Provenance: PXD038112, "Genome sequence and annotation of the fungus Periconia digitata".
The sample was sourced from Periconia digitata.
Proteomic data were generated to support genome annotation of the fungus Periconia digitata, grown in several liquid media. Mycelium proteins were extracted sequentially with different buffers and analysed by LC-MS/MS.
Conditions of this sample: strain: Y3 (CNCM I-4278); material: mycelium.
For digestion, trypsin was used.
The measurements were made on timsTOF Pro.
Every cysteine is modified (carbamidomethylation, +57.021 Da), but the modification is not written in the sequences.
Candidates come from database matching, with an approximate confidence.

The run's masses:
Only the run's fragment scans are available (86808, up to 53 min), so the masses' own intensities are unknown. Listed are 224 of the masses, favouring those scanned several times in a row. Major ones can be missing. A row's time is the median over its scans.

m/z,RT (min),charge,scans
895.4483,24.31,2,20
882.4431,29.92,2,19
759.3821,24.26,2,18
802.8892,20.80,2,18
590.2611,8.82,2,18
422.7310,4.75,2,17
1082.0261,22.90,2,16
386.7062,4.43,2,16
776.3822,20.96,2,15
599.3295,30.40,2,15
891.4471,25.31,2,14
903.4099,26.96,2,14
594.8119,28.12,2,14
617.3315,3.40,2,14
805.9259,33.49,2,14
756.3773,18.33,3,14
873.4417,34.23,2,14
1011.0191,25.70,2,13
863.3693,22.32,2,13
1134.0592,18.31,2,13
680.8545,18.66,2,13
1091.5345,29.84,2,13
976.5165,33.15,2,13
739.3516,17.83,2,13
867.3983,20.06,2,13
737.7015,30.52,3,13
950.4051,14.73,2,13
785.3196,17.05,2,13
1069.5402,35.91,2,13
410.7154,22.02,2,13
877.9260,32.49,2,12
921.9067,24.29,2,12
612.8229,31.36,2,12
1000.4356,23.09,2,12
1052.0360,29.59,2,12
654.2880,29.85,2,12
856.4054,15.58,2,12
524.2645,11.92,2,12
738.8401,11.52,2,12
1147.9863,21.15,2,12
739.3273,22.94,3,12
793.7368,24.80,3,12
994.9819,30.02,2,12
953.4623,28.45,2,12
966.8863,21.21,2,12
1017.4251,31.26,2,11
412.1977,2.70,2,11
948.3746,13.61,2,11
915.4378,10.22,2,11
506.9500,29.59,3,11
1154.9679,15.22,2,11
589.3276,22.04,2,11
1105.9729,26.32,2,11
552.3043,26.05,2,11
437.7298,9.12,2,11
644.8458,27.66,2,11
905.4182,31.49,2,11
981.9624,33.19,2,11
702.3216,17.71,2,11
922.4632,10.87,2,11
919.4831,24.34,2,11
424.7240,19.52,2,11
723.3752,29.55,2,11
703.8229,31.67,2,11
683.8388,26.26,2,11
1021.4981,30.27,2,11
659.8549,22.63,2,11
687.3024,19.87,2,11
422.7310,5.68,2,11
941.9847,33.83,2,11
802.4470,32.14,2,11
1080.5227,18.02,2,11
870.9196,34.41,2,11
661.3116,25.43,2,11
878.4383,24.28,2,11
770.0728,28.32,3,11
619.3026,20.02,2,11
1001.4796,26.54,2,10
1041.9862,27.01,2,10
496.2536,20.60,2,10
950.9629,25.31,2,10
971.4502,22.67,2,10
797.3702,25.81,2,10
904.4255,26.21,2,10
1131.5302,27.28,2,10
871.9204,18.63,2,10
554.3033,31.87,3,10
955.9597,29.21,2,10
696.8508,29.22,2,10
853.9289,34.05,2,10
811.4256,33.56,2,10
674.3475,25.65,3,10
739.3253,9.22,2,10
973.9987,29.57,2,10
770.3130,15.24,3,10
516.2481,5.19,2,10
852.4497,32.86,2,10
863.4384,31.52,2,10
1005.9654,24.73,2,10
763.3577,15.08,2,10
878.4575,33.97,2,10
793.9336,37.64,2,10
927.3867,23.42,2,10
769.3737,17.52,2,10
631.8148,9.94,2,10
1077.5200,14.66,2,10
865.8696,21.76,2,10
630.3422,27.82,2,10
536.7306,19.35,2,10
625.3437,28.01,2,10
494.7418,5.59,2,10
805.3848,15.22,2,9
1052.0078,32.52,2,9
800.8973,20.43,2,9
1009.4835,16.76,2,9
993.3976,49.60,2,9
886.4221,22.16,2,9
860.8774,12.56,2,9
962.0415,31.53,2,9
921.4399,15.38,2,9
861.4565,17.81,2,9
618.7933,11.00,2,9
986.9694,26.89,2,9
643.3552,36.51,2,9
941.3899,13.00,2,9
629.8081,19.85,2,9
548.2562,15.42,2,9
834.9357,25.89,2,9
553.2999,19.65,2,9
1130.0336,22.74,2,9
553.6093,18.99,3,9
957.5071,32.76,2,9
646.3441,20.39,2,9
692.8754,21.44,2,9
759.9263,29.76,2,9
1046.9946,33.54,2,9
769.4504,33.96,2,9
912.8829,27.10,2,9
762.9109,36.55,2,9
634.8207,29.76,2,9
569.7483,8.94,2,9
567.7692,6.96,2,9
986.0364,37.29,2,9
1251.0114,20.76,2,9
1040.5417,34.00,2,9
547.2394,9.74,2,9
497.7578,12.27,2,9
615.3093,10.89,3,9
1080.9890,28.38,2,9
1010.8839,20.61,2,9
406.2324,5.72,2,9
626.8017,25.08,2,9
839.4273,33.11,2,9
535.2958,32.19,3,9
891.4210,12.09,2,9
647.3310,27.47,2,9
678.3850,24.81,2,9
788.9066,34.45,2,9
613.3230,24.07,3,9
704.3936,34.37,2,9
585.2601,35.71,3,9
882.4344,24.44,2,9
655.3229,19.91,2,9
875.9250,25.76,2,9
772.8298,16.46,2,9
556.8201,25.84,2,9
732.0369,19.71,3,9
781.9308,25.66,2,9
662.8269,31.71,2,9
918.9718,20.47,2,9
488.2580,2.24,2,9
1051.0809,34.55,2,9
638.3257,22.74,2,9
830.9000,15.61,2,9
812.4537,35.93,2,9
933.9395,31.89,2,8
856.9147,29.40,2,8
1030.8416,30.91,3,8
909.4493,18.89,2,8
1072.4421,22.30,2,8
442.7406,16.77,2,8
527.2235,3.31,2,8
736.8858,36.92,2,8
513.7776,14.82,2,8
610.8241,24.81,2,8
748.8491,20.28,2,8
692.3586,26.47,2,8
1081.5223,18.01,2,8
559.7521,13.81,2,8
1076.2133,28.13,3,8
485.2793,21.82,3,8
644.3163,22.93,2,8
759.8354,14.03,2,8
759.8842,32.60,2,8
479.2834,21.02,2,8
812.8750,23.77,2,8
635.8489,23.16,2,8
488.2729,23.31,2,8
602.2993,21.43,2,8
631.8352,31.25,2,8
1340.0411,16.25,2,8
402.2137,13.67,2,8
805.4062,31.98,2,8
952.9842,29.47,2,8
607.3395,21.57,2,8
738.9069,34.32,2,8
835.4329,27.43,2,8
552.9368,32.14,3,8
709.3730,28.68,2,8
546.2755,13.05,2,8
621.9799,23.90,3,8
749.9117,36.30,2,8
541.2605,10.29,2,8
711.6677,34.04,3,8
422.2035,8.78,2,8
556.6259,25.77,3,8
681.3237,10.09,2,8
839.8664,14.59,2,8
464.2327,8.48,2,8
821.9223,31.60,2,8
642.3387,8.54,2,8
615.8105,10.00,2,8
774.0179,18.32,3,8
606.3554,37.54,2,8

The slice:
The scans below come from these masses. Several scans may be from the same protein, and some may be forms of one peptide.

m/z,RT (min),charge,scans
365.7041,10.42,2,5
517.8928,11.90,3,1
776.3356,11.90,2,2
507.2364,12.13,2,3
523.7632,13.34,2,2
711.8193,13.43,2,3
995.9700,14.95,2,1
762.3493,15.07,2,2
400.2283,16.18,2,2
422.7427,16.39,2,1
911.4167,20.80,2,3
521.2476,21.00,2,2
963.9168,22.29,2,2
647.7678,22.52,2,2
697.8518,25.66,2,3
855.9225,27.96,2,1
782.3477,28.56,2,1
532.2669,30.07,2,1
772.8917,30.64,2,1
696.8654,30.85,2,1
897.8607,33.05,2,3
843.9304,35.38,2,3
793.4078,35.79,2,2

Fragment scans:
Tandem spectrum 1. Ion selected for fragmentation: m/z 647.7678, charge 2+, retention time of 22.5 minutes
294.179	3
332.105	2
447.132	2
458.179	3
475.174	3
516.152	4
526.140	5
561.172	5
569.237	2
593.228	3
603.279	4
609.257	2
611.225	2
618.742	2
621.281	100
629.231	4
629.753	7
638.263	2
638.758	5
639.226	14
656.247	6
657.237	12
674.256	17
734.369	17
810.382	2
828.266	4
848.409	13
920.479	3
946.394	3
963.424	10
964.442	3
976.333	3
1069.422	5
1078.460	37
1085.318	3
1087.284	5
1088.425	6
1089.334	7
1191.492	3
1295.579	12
Possible peptides: no peptide assigned

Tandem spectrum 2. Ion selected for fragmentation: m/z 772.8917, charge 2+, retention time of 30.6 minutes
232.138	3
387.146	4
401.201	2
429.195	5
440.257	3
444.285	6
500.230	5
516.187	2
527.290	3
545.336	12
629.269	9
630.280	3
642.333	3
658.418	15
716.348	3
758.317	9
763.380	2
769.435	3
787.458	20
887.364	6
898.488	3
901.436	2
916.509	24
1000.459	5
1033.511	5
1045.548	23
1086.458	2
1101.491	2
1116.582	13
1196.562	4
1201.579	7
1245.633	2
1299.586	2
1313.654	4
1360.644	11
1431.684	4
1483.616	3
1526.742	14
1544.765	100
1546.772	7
Possible peptides:
#1 IADEAEEELTLVGR (prob. 99%)
Protein: Helix-turn-helix domain-containing protein (PDIGIT_LOCUS8778, A0A9W4UFV3)
Peaks accounted for:
1544.765	prec
916.509	y_8
1045.548	y_9
787.458	y_7
658.418	y_6
1116.582	y_10
545.336	y_5
1360.644	y_12
629.269	b_6
758.317	b_7
444.285	y_4
887.364	b_8
429.195	b_4
1000.459	b_9
500.230	b_5
1431.684	y_13
387.146	ADEA internal
1313.654	b_12
1196.562	b_11-H2O
232.138	y_2
898.488	y_8-H2O
716.348	y_13++
1245.633	y_11
1101.491	b_10
401.201	a_4

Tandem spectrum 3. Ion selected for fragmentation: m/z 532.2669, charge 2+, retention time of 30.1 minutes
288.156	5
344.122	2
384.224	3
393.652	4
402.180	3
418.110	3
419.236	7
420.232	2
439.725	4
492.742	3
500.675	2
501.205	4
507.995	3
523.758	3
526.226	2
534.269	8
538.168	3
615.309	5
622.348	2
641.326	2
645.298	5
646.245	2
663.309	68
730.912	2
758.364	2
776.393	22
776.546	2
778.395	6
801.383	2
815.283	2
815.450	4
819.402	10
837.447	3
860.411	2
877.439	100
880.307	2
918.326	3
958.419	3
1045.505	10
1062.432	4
Possible peptides:
#1 SVTIEDIMR (prob. 99%)
Protein: DNL-type domain-containing protein (PDIGIT_LOCUS8108, A0A9W4UEN1)
Peaks accounted for:
877.439	y_7
663.309	y_5
776.393	y_6
534.269	y_4
419.236	y_3
288.156	b_3
645.298	b_6
523.758	prec-NH3++
860.411	y_7-NH3

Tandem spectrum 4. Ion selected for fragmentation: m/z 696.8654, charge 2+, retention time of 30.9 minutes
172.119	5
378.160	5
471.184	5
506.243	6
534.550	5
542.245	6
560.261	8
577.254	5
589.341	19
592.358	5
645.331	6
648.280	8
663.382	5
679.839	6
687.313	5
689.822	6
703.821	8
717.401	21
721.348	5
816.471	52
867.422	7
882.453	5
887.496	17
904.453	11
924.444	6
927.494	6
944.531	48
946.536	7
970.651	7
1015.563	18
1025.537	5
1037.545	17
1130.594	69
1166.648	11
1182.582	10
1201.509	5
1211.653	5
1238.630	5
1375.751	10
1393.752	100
Possible peptides:
#1 YVDAGAVQVALMR (prob. 99%)
Protein: Helix-turn-helix domain-containing protein (PDIGIT_LOCUS8778, A0A9W4UFV3)
Peaks accounted for:
1130.594	y_11
816.471	y_7
944.531	y_9
717.401	y_6
589.341	y_5
1015.563	y_10
887.496	y_8
927.494	y_9-NH3
1211.653	y_12-H2O
378.160	b_3
577.254	b_6

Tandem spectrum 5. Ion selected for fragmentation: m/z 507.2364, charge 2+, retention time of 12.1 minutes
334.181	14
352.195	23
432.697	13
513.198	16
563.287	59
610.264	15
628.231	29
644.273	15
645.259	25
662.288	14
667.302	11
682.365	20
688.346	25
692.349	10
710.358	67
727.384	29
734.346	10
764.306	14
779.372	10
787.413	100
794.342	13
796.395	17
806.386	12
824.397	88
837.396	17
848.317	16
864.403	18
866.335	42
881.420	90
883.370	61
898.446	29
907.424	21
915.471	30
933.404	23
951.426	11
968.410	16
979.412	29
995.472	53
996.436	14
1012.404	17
Possible peptides: unassigned

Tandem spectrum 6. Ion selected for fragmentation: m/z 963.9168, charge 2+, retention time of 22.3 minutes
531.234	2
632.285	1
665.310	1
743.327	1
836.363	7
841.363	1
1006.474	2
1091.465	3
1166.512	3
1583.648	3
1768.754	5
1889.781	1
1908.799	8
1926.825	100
Possible peptides:
#1 SASVGETECGIGNTCAWK (prob. 90%)
Protein: Protein transport protein SEC23 (PDIGIT_LOCUS11774, A0A9W4XP61)
Peaks accounted for:
1926.825	prec
836.363	y_7
1768.754	y_16
1091.465	b_11
1166.512	y_10
1006.474	y_9
531.234	b_6
632.285	b_7
841.363	y_15++
665.310	y_5
743.327	b_8-H2O

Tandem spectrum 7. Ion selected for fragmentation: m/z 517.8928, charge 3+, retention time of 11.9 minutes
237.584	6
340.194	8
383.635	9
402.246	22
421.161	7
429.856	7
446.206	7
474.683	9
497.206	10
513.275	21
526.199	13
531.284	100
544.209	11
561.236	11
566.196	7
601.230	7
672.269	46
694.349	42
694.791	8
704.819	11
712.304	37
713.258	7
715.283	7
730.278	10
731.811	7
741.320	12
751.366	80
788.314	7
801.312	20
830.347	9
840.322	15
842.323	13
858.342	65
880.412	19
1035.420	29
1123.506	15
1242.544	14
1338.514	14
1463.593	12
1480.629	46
Possible peptides:
#1 AGYHDQEGYENLR (prob. 99%)
Protein: Protein transport protein SEC23 (PDIGIT_LOCUS11774, A0A9W4XP61)
Peaks accounted for:
531.284	y_4
751.366	y_6
858.342	b_8
1480.629	y_12
672.269	b_6
694.349	y_5
712.304	y_11++
402.246	y_3
513.275	y_4-H2O
801.312	b_7
880.412	y_7
840.322	b_8-H2O
1123.506	y_9
1242.544	y_10-H2O
526.199	b_5-H2O
1463.593	y_12-NH3
544.209	b_5
731.811	y_12-H2O++
421.161	b_8-NH3++

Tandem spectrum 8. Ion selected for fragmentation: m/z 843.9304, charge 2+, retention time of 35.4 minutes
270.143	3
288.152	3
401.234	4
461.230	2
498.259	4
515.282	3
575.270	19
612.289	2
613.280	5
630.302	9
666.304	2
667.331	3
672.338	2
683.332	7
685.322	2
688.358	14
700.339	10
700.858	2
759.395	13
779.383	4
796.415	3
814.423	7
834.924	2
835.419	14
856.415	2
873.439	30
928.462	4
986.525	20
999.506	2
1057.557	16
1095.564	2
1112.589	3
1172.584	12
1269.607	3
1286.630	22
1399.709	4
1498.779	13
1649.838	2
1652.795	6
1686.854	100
Possible peptides:
#1 TSVLNDALNAINNAEK (prob. 99%)
Protein: Ribosomal protein S8 (PDIGIT_LOCUS9574, A0A9W4UH76)
Peaks accounted for:
1686.854	prec
873.439	y_8
1286.630	y_12
986.525	y_9
575.270	y_5
1057.557	y_10
835.419	prec-NH3++
688.358	y_6
1498.779	y_14
759.395	y_7
1172.584	y_11
630.302	b_6
814.423	b_8
683.332	b_7-H2O
613.280	b_6-NH3
401.234	b_4
1399.709	y_13
928.462	b_9
498.259	b_5-NH3
270.143	b_3-H2O
515.282	b_5
796.415	b_8-H2O
1112.589	b_11
288.152	b_3
1269.607	y_12-NH3
999.506	b_10
1095.564	b_11-NH3
612.289	b_6-H2O
834.924	prec-H2O++
461.230	y_4
856.415	y_8-NH3

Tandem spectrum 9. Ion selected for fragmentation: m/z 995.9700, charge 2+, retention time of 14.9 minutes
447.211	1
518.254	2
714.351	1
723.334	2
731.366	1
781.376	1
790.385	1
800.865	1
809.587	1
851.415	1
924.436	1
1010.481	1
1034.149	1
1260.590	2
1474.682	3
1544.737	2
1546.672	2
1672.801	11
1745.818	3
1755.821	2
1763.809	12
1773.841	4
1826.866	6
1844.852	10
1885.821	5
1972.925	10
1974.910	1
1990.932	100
Possible peptides:
#1 LNPSTTHTTGSYGGVAQTAQ (prob. 90%)
Protein: Protein transport protein SEC23 (PDIGIT_LOCUS11774, A0A9W4XP61)
Peaks accounted for:
1990.932	prec
1763.809	y_18
1672.801	b_17
1844.852	b_19
1826.866	b_19-H2O
1773.841	b_18
1745.818	y_18-H2O
518.254	y_5
1260.590	b_12
1755.821	b_18-H2O
1544.737	b_16
790.385	y_16++
447.211	y_4
1010.481	b_10
714.351	y_8-NH3
781.376	y_16-H2O++
731.366	y_8

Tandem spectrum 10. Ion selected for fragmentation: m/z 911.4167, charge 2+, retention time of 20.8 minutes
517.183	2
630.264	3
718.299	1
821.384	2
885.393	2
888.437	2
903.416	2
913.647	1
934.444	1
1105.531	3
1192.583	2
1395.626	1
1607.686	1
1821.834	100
Possible peptides:
#1 (+42.01)-SNSDALSPAPHMQAPEK (prob. 90%)
Protein: Major facilitator superfamily (MFS) profile domain-containing protein (PDIGIT_LOCUS7237, A0A9W4UH36)
Peaks accounted for:
1821.834	prec
1105.531	y_10
630.264	b_6
1192.583	y_11
517.183	b_5
885.393	b_9

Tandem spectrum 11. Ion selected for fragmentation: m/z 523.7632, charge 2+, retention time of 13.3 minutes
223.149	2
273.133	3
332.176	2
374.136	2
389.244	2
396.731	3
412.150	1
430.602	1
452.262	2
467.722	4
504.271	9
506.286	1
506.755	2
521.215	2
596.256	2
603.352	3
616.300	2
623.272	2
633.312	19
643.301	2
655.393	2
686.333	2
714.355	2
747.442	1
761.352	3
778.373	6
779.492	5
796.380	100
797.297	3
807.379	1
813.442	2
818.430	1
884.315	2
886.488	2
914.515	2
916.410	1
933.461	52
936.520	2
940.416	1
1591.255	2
Possible peptides:
#1 IHYEDLTR (prob. 99%)
Protein: Major facilitator superfamily (MFS) profile domain-containing protein (PDIGIT_LOCUS7237, A0A9W4UH36)
Peaks accounted for:
796.380	y_6
633.312	y_5
504.271	y_4
778.373	y_6-H2O
521.215	YEDL internal
389.244	y_3
616.300	y_5-NH3
223.149	a_2
916.410	y_7-NH3

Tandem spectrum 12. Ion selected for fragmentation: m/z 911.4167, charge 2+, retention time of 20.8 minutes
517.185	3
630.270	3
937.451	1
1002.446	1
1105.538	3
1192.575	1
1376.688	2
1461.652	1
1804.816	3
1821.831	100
The same precursor as scan 10 and at about the same time. Recurring here: scan 10's b_5, b_6, y_10 and y_11.
Possible peptides:
#1 (+42.01)-SNSDALSPAPHMQAPEK (prob. 90%)
Protein: Major facilitator superfamily (MFS) profile domain-containing protein (PDIGIT_LOCUS7237, A0A9W4UH36)
Peaks accounted for:
1821.831	prec
517.185	b_5
630.270	b_6
1105.538	y_10
1376.688	y_13
1192.575	y_11
937.451	y_8

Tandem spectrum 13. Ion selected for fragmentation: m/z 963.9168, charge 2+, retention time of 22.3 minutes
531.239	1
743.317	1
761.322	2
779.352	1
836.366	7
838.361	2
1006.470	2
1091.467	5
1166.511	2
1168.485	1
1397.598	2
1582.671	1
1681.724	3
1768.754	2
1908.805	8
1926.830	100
The same precursor as scan 6 and at about the same time. Recurring here: scan 6's b_6, b_11, y_7, y_9, y_10 and y_16.
Possible peptides:
#1 SASVGETECGIGNTCAWK (prob. 90%)
Protein: Protein transport protein SEC23 (PDIGIT_LOCUS11774, A0A9W4XP61)
Peaks accounted for:
1926.830	prec
836.366	y_7
1091.467	b_11
1681.724	y_15
1006.470	y_9
1768.754	y_16
1166.511	y_10
761.322	b_8
1582.671	y_14
779.352	y_6
743.317	b_8-H2O
531.239	b_6

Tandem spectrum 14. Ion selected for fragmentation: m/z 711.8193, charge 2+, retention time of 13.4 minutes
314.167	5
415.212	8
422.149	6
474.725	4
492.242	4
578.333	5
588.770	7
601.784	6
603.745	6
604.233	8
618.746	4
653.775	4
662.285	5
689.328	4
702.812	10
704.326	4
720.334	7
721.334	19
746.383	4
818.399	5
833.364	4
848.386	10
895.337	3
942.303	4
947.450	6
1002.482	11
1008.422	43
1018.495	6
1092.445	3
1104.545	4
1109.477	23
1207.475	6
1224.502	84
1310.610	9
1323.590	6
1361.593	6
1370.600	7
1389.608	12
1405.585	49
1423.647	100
Possible peptides:
#1 VVDTCQEEDSLK (prob. 99%)
Protein: Protein transport protein SEC23 (PDIGIT_LOCUS11774, A0A9W4XP61)
Peaks accounted for:
1224.502	y_10
1008.422	y_8
1109.477	y_9
702.812	prec-H2O++
848.386	y_7
604.233	y_10-NH3++
415.212	b_4
720.334	y_6
603.745	y_10-H2O++
1207.475	y_10-NH3
1323.590	y_11
314.167	b_3
662.285	y_11++
653.775	y_11-NH3++
1092.445	y_9-NH3

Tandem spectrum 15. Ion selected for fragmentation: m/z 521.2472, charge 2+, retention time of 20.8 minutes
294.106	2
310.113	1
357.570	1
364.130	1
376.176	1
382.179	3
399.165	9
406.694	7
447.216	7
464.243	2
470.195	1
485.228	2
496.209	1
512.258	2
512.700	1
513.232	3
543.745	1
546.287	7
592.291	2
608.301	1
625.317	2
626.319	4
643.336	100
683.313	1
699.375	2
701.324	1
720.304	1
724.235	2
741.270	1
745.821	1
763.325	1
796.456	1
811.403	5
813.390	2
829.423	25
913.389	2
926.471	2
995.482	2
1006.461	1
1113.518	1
Possible peptides:
#1 DPWPVANDK (prob. 99%)
Protein: Protein transport protein SEC23 (PDIGIT_LOCUS11774, A0A9W4XP61)
Peaks accounted for:
643.336	y_6
829.423	y_7
399.165	b_3
546.287	y_5
406.694	y_7-NH3++
447.216	y_4
811.403	y_7-H2O
626.319	y_6-NH3
512.258	prec-H2O++
926.471	y_8
376.176	y_3

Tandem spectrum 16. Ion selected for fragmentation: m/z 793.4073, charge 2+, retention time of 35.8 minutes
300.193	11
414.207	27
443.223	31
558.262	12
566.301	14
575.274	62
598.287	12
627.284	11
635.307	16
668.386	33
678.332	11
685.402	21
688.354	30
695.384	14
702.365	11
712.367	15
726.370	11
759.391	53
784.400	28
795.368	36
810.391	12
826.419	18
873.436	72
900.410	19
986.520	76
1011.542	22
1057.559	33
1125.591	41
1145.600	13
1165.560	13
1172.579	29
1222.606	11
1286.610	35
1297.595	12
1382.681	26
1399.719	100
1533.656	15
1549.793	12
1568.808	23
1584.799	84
Compared with scan 8, this peptide measures about 101.05 Da lighter. The peaks in common include that scan's y_6, y_7, y_8, y_9, y_10, y_11, y_12 and y_13. Shifted by that mass: scan 8's b_4 to 300.193 (b_3 here), b_11 to 1011.542 (b_10 here).
Possible peptides:
#1 SVLNDALNAINNAEK (prob. 99%)
Protein: Ribosomal protein S8 (PDIGIT_LOCUS9574, A0A9W4UH76)
Peaks accounted for:
1399.719	y_13
986.520	y_9
873.436	y_8
575.274	y_5
759.391	y_7
1125.591	b_11
1286.610	y_12
1057.559	y_10
443.223	y_4-H2O
688.354	y_6
1172.579	y_11
784.400	prec-H2O++
1382.681	y_13-NH3
1011.542	b_10
635.307	y_12-NH3++
810.391	b_8-NH3
300.193	b_3
1222.606	b_12-NH3

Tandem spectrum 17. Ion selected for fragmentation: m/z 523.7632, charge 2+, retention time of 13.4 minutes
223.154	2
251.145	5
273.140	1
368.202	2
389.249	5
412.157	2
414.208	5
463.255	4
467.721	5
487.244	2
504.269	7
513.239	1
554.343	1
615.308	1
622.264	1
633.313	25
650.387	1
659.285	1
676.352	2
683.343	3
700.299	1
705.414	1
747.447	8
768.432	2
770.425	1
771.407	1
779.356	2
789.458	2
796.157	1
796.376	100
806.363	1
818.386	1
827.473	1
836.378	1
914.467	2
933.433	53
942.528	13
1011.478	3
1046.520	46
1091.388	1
The same precursor as scan 11 and at about the same time. Shared peaks include that scan's y_3, y_4, y_5 and y_6.
Possible peptides:
#1 IHYEDLTR (prob. 99%)
Protein: Major facilitator superfamily (MFS) profile domain-containing protein (PDIGIT_LOCUS7237, A0A9W4UH36)
Peaks accounted for:
796.376	y_6
933.433	y_7
1046.520	prec
633.313	y_5
504.269	y_4
389.249	y_3
414.208	b_3
251.145	b_2
779.356	y_6-NH3
487.244	y_4-NH3
223.154	a_2
615.308	y_5-H2O

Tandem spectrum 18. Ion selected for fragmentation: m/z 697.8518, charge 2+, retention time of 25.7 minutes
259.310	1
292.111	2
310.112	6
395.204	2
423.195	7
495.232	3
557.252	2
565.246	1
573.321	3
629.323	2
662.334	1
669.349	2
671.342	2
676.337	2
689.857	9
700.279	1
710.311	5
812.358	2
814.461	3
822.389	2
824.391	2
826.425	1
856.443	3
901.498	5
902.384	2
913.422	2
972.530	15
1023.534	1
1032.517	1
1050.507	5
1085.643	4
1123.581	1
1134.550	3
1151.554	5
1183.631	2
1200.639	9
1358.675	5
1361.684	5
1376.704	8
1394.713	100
Possible peptides:
#1 GHDLASELNLTPK (prob. 90%)
Protein: Major facilitator superfamily (MFS) profile domain-containing protein (PDIGIT_LOCUS7237, A0A9W4UH36)
Peaks accounted for:
1394.713	prec
972.530	y_9
1200.639	y_11
423.195	b_4
310.112	b_3
901.498	y_8
1050.507	b_10
1151.554	b_11
710.311	b_7
814.461	y_7
1134.550	b_11-NH3
395.204	a_4
1183.631	y_11-NH3
669.349	y_12++
1032.517	b_10-H2O

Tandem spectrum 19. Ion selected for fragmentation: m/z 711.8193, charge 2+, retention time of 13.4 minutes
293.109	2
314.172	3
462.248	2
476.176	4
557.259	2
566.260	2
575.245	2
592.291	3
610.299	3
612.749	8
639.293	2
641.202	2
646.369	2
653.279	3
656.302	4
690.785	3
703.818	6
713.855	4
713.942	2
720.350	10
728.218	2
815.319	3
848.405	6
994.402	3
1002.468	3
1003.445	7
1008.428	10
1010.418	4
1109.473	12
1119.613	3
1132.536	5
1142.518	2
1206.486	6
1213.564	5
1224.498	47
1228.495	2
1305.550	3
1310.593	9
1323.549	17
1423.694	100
Same precursor as scan 14 and at about the same time. Shared peaks include that scan's b_3, y_6, y_7, y_8, y_9 and y_10.
Possible peptides:
#1 VVDTCQEEDSLK (prob. 99%)
Protein: Protein transport protein SEC23 (PDIGIT_LOCUS11774, A0A9W4XP61)
Peaks accounted for:
1224.498	y_10
1323.549	y_11
1109.473	y_9
720.350	y_6
1008.428	y_8
612.749	y_10++
1206.486	y_10-H2O
848.405	y_7
476.176	VDTC internal
314.172	b_3
653.279	y_11-H2O++
815.319	b_7-NH3
1305.550	y_11-H2O
575.245	b_5
462.248	y_4

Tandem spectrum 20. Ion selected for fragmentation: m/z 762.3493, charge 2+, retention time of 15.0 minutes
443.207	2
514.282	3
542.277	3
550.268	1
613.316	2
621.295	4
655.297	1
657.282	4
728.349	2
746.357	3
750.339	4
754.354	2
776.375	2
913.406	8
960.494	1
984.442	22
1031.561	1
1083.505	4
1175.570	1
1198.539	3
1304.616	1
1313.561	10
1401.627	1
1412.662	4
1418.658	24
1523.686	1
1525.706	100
Possible peptides: none found

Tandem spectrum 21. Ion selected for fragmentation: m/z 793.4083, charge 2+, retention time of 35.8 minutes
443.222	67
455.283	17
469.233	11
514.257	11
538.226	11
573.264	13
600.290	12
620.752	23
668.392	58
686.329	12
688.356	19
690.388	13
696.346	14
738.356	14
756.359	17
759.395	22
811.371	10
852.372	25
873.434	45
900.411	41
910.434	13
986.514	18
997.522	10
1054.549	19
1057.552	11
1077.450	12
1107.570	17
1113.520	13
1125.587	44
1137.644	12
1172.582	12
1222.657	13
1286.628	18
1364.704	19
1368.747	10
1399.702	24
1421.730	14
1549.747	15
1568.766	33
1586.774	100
The same precursor as scan 16 and at about the same time. The peaks in common include scan 16's y_6, y_7, y_8, y_9, y_10, y_11, y_12 and y_13.
Possible peptides:
#1 SVLNDALNAINNAEK (prob. 99%)
Protein: Ribosomal protein S8 (PDIGIT_LOCUS9574, A0A9W4UH76)
Peaks accounted for:
443.222	y_4-H2O
873.434	y_8
1125.587	b_11
1399.702	y_13
759.395	y_7
688.356	y_6
986.514	y_9
1286.628	y_12
1107.570	b_11-H2O
696.346	b_7-NH3
600.290	b_6
1172.582	y_11
1057.552	y_10

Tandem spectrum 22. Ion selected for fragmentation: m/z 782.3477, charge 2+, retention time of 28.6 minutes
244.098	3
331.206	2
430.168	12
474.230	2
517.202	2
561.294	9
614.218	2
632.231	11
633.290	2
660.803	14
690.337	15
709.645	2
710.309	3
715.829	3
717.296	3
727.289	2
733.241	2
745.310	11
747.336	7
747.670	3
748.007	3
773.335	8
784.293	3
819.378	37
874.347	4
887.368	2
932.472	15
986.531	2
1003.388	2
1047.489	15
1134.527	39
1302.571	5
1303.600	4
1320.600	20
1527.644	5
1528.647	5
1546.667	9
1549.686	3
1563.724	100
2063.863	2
Possible peptides:
#1 DQWSDIEETEGVR (prob. 99%)
Protein: Protein transport protein SEC23 (PDIGIT_LOCUS11774, A0A9W4XP61)
Peaks accounted for:
1134.527	y_10
819.378	y_7
1320.600	y_11
932.472	y_8
1047.489	y_9
690.337	y_6
660.803	y_11++
430.168	b_3
632.231	b_5
745.310	b_6
561.294	y_5
773.335	prec-H2O++
1302.571	y_11-H2O
874.347	b_7
715.829	y_12-H2O++
517.202	b_4
1003.388	b_8
727.289	b_6-H2O
614.218	b_5-H2O
331.206	y_3

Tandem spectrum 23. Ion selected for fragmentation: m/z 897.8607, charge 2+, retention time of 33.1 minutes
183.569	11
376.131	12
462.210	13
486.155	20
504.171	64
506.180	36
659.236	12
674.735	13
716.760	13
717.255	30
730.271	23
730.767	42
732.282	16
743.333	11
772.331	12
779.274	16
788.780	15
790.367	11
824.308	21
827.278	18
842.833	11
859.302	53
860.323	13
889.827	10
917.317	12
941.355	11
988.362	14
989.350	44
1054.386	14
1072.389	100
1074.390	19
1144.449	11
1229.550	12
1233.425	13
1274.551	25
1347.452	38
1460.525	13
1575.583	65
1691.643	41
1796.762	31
Possible peptides: none found

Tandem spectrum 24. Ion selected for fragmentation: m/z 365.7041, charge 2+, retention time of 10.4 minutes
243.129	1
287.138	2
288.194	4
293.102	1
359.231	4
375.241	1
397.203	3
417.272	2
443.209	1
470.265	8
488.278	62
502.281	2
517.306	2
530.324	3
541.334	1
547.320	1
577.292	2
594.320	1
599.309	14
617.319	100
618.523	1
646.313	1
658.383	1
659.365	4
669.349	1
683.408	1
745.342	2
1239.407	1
Possible peptides:
#1 IEEAVGL (prob. 99%)
Protein: Helix-turn-helix domain-containing protein (PDIGIT_LOCUS8778, A0A9W4UFV3)
Peaks accounted for:
617.319	y_6
488.278	y_5
599.309	b_6
470.265	y_5-H2O
359.231	y_4
288.194	y_3

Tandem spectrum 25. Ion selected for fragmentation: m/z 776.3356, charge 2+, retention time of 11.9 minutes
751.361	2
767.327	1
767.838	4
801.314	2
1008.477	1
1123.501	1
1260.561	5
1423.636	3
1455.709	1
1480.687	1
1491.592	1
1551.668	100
The same neutral mass as scan 7, at another charge and at about the same time. The peaks in common include that scan's b_7, y_6 and y_9.
Possible peptides:
#1 AGYHDQEGYENLR (prob. 90%)
Protein: Protein transport protein SEC23 (PDIGIT_LOCUS11774, A0A9W4XP61)
Peaks accounted for:
1260.561	y_10
767.838	prec-NH3++
1423.636	y_11
751.361	y_6
801.314	b_7
767.327	prec-H2O++
1123.501	y_9
1008.477	y_8

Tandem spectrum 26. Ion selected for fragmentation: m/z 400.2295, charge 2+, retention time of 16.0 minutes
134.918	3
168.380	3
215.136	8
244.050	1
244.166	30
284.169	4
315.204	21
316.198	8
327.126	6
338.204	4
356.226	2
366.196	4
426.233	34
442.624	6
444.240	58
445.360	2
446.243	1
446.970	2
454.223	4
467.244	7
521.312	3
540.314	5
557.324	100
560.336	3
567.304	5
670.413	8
Possible peptides:
#1 ELLEAPK (prob. 99%)
Protein: Protein transport protein SEC23 (PDIGIT_LOCUS11774, A0A9W4XP61)
Peaks accounted for:
557.324	y_5
444.240	y_4
426.233	y_4-H2O
244.166	y_2
315.204	y_3
215.136	a_2
670.413	y_6
467.244	b_4-H2O
338.204	b_3-H2O

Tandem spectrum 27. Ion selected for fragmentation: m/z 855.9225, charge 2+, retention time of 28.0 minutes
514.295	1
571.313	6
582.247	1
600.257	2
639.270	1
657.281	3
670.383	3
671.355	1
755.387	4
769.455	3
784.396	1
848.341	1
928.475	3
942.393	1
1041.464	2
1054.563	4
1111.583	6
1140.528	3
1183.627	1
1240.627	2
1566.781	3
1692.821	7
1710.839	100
Possible peptides:
#1 SGGPATEGPGMVVGPELR (prob. 99%)
Protein: Protein transport protein SEC23 (PDIGIT_LOCUS11774, A0A9W4XP61)
Peaks accounted for:
1710.839	prec
571.313	y_5
1111.583	y_11
1054.563	y_10
755.387	y_15++
1566.781	y_16
1140.528	b_13
670.383	y_6
657.281	b_8
769.455	y_7
600.257	b_7
1240.627	y_12
1041.464	b_12
582.247	b_7-H2O
514.295	y_4
639.270	b_8-H2O
942.393	b_11

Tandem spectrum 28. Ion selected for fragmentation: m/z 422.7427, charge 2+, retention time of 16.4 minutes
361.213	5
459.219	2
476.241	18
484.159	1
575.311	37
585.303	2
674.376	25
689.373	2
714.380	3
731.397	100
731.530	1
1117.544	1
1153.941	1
Possible peptides:
#1 IGVVDSVR (prob. 99%)
Protein: Helix-turn-helix domain-containing protein (PDIGIT_LOCUS8778, A0A9W4UFV3)
Peaks accounted for:
731.397	y_7
575.311	y_5
674.376	y_6
476.241	y_4
361.213	y_3
459.219	y_4-NH3

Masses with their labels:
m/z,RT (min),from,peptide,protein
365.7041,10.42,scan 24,IEEAVGL,Helix-turn-helix domain-containing protein (A0A9W4UFV3)
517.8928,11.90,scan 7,AGYHDQEGYENLR,Protein transport protein SEC23 (A0A9W4XP61)
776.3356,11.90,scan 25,AGYHDQEGYENLR,Protein transport protein SEC23 (A0A9W4XP61)
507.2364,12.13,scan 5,unassigned,-
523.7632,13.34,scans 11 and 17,IHYEDLTR,Major facilitator superfamily (MFS) profile domain-containing protein (A0A9W4UH36)
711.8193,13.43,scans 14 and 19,VVDTCQEEDSLK,Protein transport protein SEC23 (A0A9W4XP61)
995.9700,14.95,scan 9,LNPSTTHTTGSYGGVAQTAQ,Protein transport protein SEC23 (A0A9W4XP61)
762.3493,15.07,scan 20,unassigned,-
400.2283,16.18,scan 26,ELLEAPK,Protein transport protein SEC23 (A0A9W4XP61)
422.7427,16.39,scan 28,IGVVDSVR,Helix-turn-helix domain-containing protein (A0A9W4UFV3)
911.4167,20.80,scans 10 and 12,(+42.01)-SNSDALSPAPHMQAPEK,Major facilitator superfamily (MFS) profile domain-containing protein (A0A9W4UH36)
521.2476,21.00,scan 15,DPWPVANDK,Protein transport protein SEC23 (A0A9W4XP61)
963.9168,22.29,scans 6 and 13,SASVGETECGIGNTCAWK,Protein transport protein SEC23 (A0A9W4XP61)
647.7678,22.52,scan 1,unassigned,-
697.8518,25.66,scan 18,GHDLASELNLTPK,Major facilitator superfamily (MFS) profile domain-containing protein (A0A9W4UH36)
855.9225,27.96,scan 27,SGGPATEGPGMVVGPELR,Protein transport protein SEC23 (A0A9W4XP61)
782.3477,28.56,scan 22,DQWSDIEETEGVR,Protein transport protein SEC23 (A0A9W4XP61)
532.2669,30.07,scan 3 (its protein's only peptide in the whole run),SVTIEDIMR,DNL-type domain-containing protein (A0A9W4UEN1) (rests on one peptide)
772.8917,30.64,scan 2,IADEAEEELTLVGR,Helix-turn-helix domain-containing protein (A0A9W4UFV3)
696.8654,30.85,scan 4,YVDAGAVQVALMR,Helix-turn-helix domain-containing protein (A0A9W4UFV3)
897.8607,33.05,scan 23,unassigned,-
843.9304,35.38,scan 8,TSVLNDALNAINNAEK,Ribosomal protein S8 (A0A9W4UH76)
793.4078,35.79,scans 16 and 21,SVLNDALNAINNAEK,Ribosomal protein S8 (A0A9W4UH76)

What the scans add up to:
- Scans 2, 4, 24 and 28: 4 peptides of Helix-turn-helix domain-containing protein (PDIGIT_LOCUS8778, A0A9W4UFV3). These scans cover residues 168-181, 189-201, 211-217 and 228-235 of its 235 residues.
- Scans 6, 7, 9, 13, 14, 15, 19, 22, 25, 26 and 27: 8 peptides of Protein transport protein SEC23 (PDIGIT_LOCUS11774, A0A9W4XP61). These scans cover residues 9-21, 136-147, 256-264, 296-313, 436-453, 678-697 and 730-749 of its 774 residues.
- Scans 8, 16 and 21: 2 peptides of Ribosomal protein S8 (PDIGIT_LOCUS9574, A0A9W4UH76). These scans cover residues 4-19 of its 77 residues.
- Scans 10, 11, 12, 17 and 18: 3 peptides of Major facilitator superfamily (MFS) profile domain-containing protein (PDIGIT_LOCUS7237, A0A9W4UH36). These scans cover residues 2-18, 89-101 and 281-288 of its 535 residues.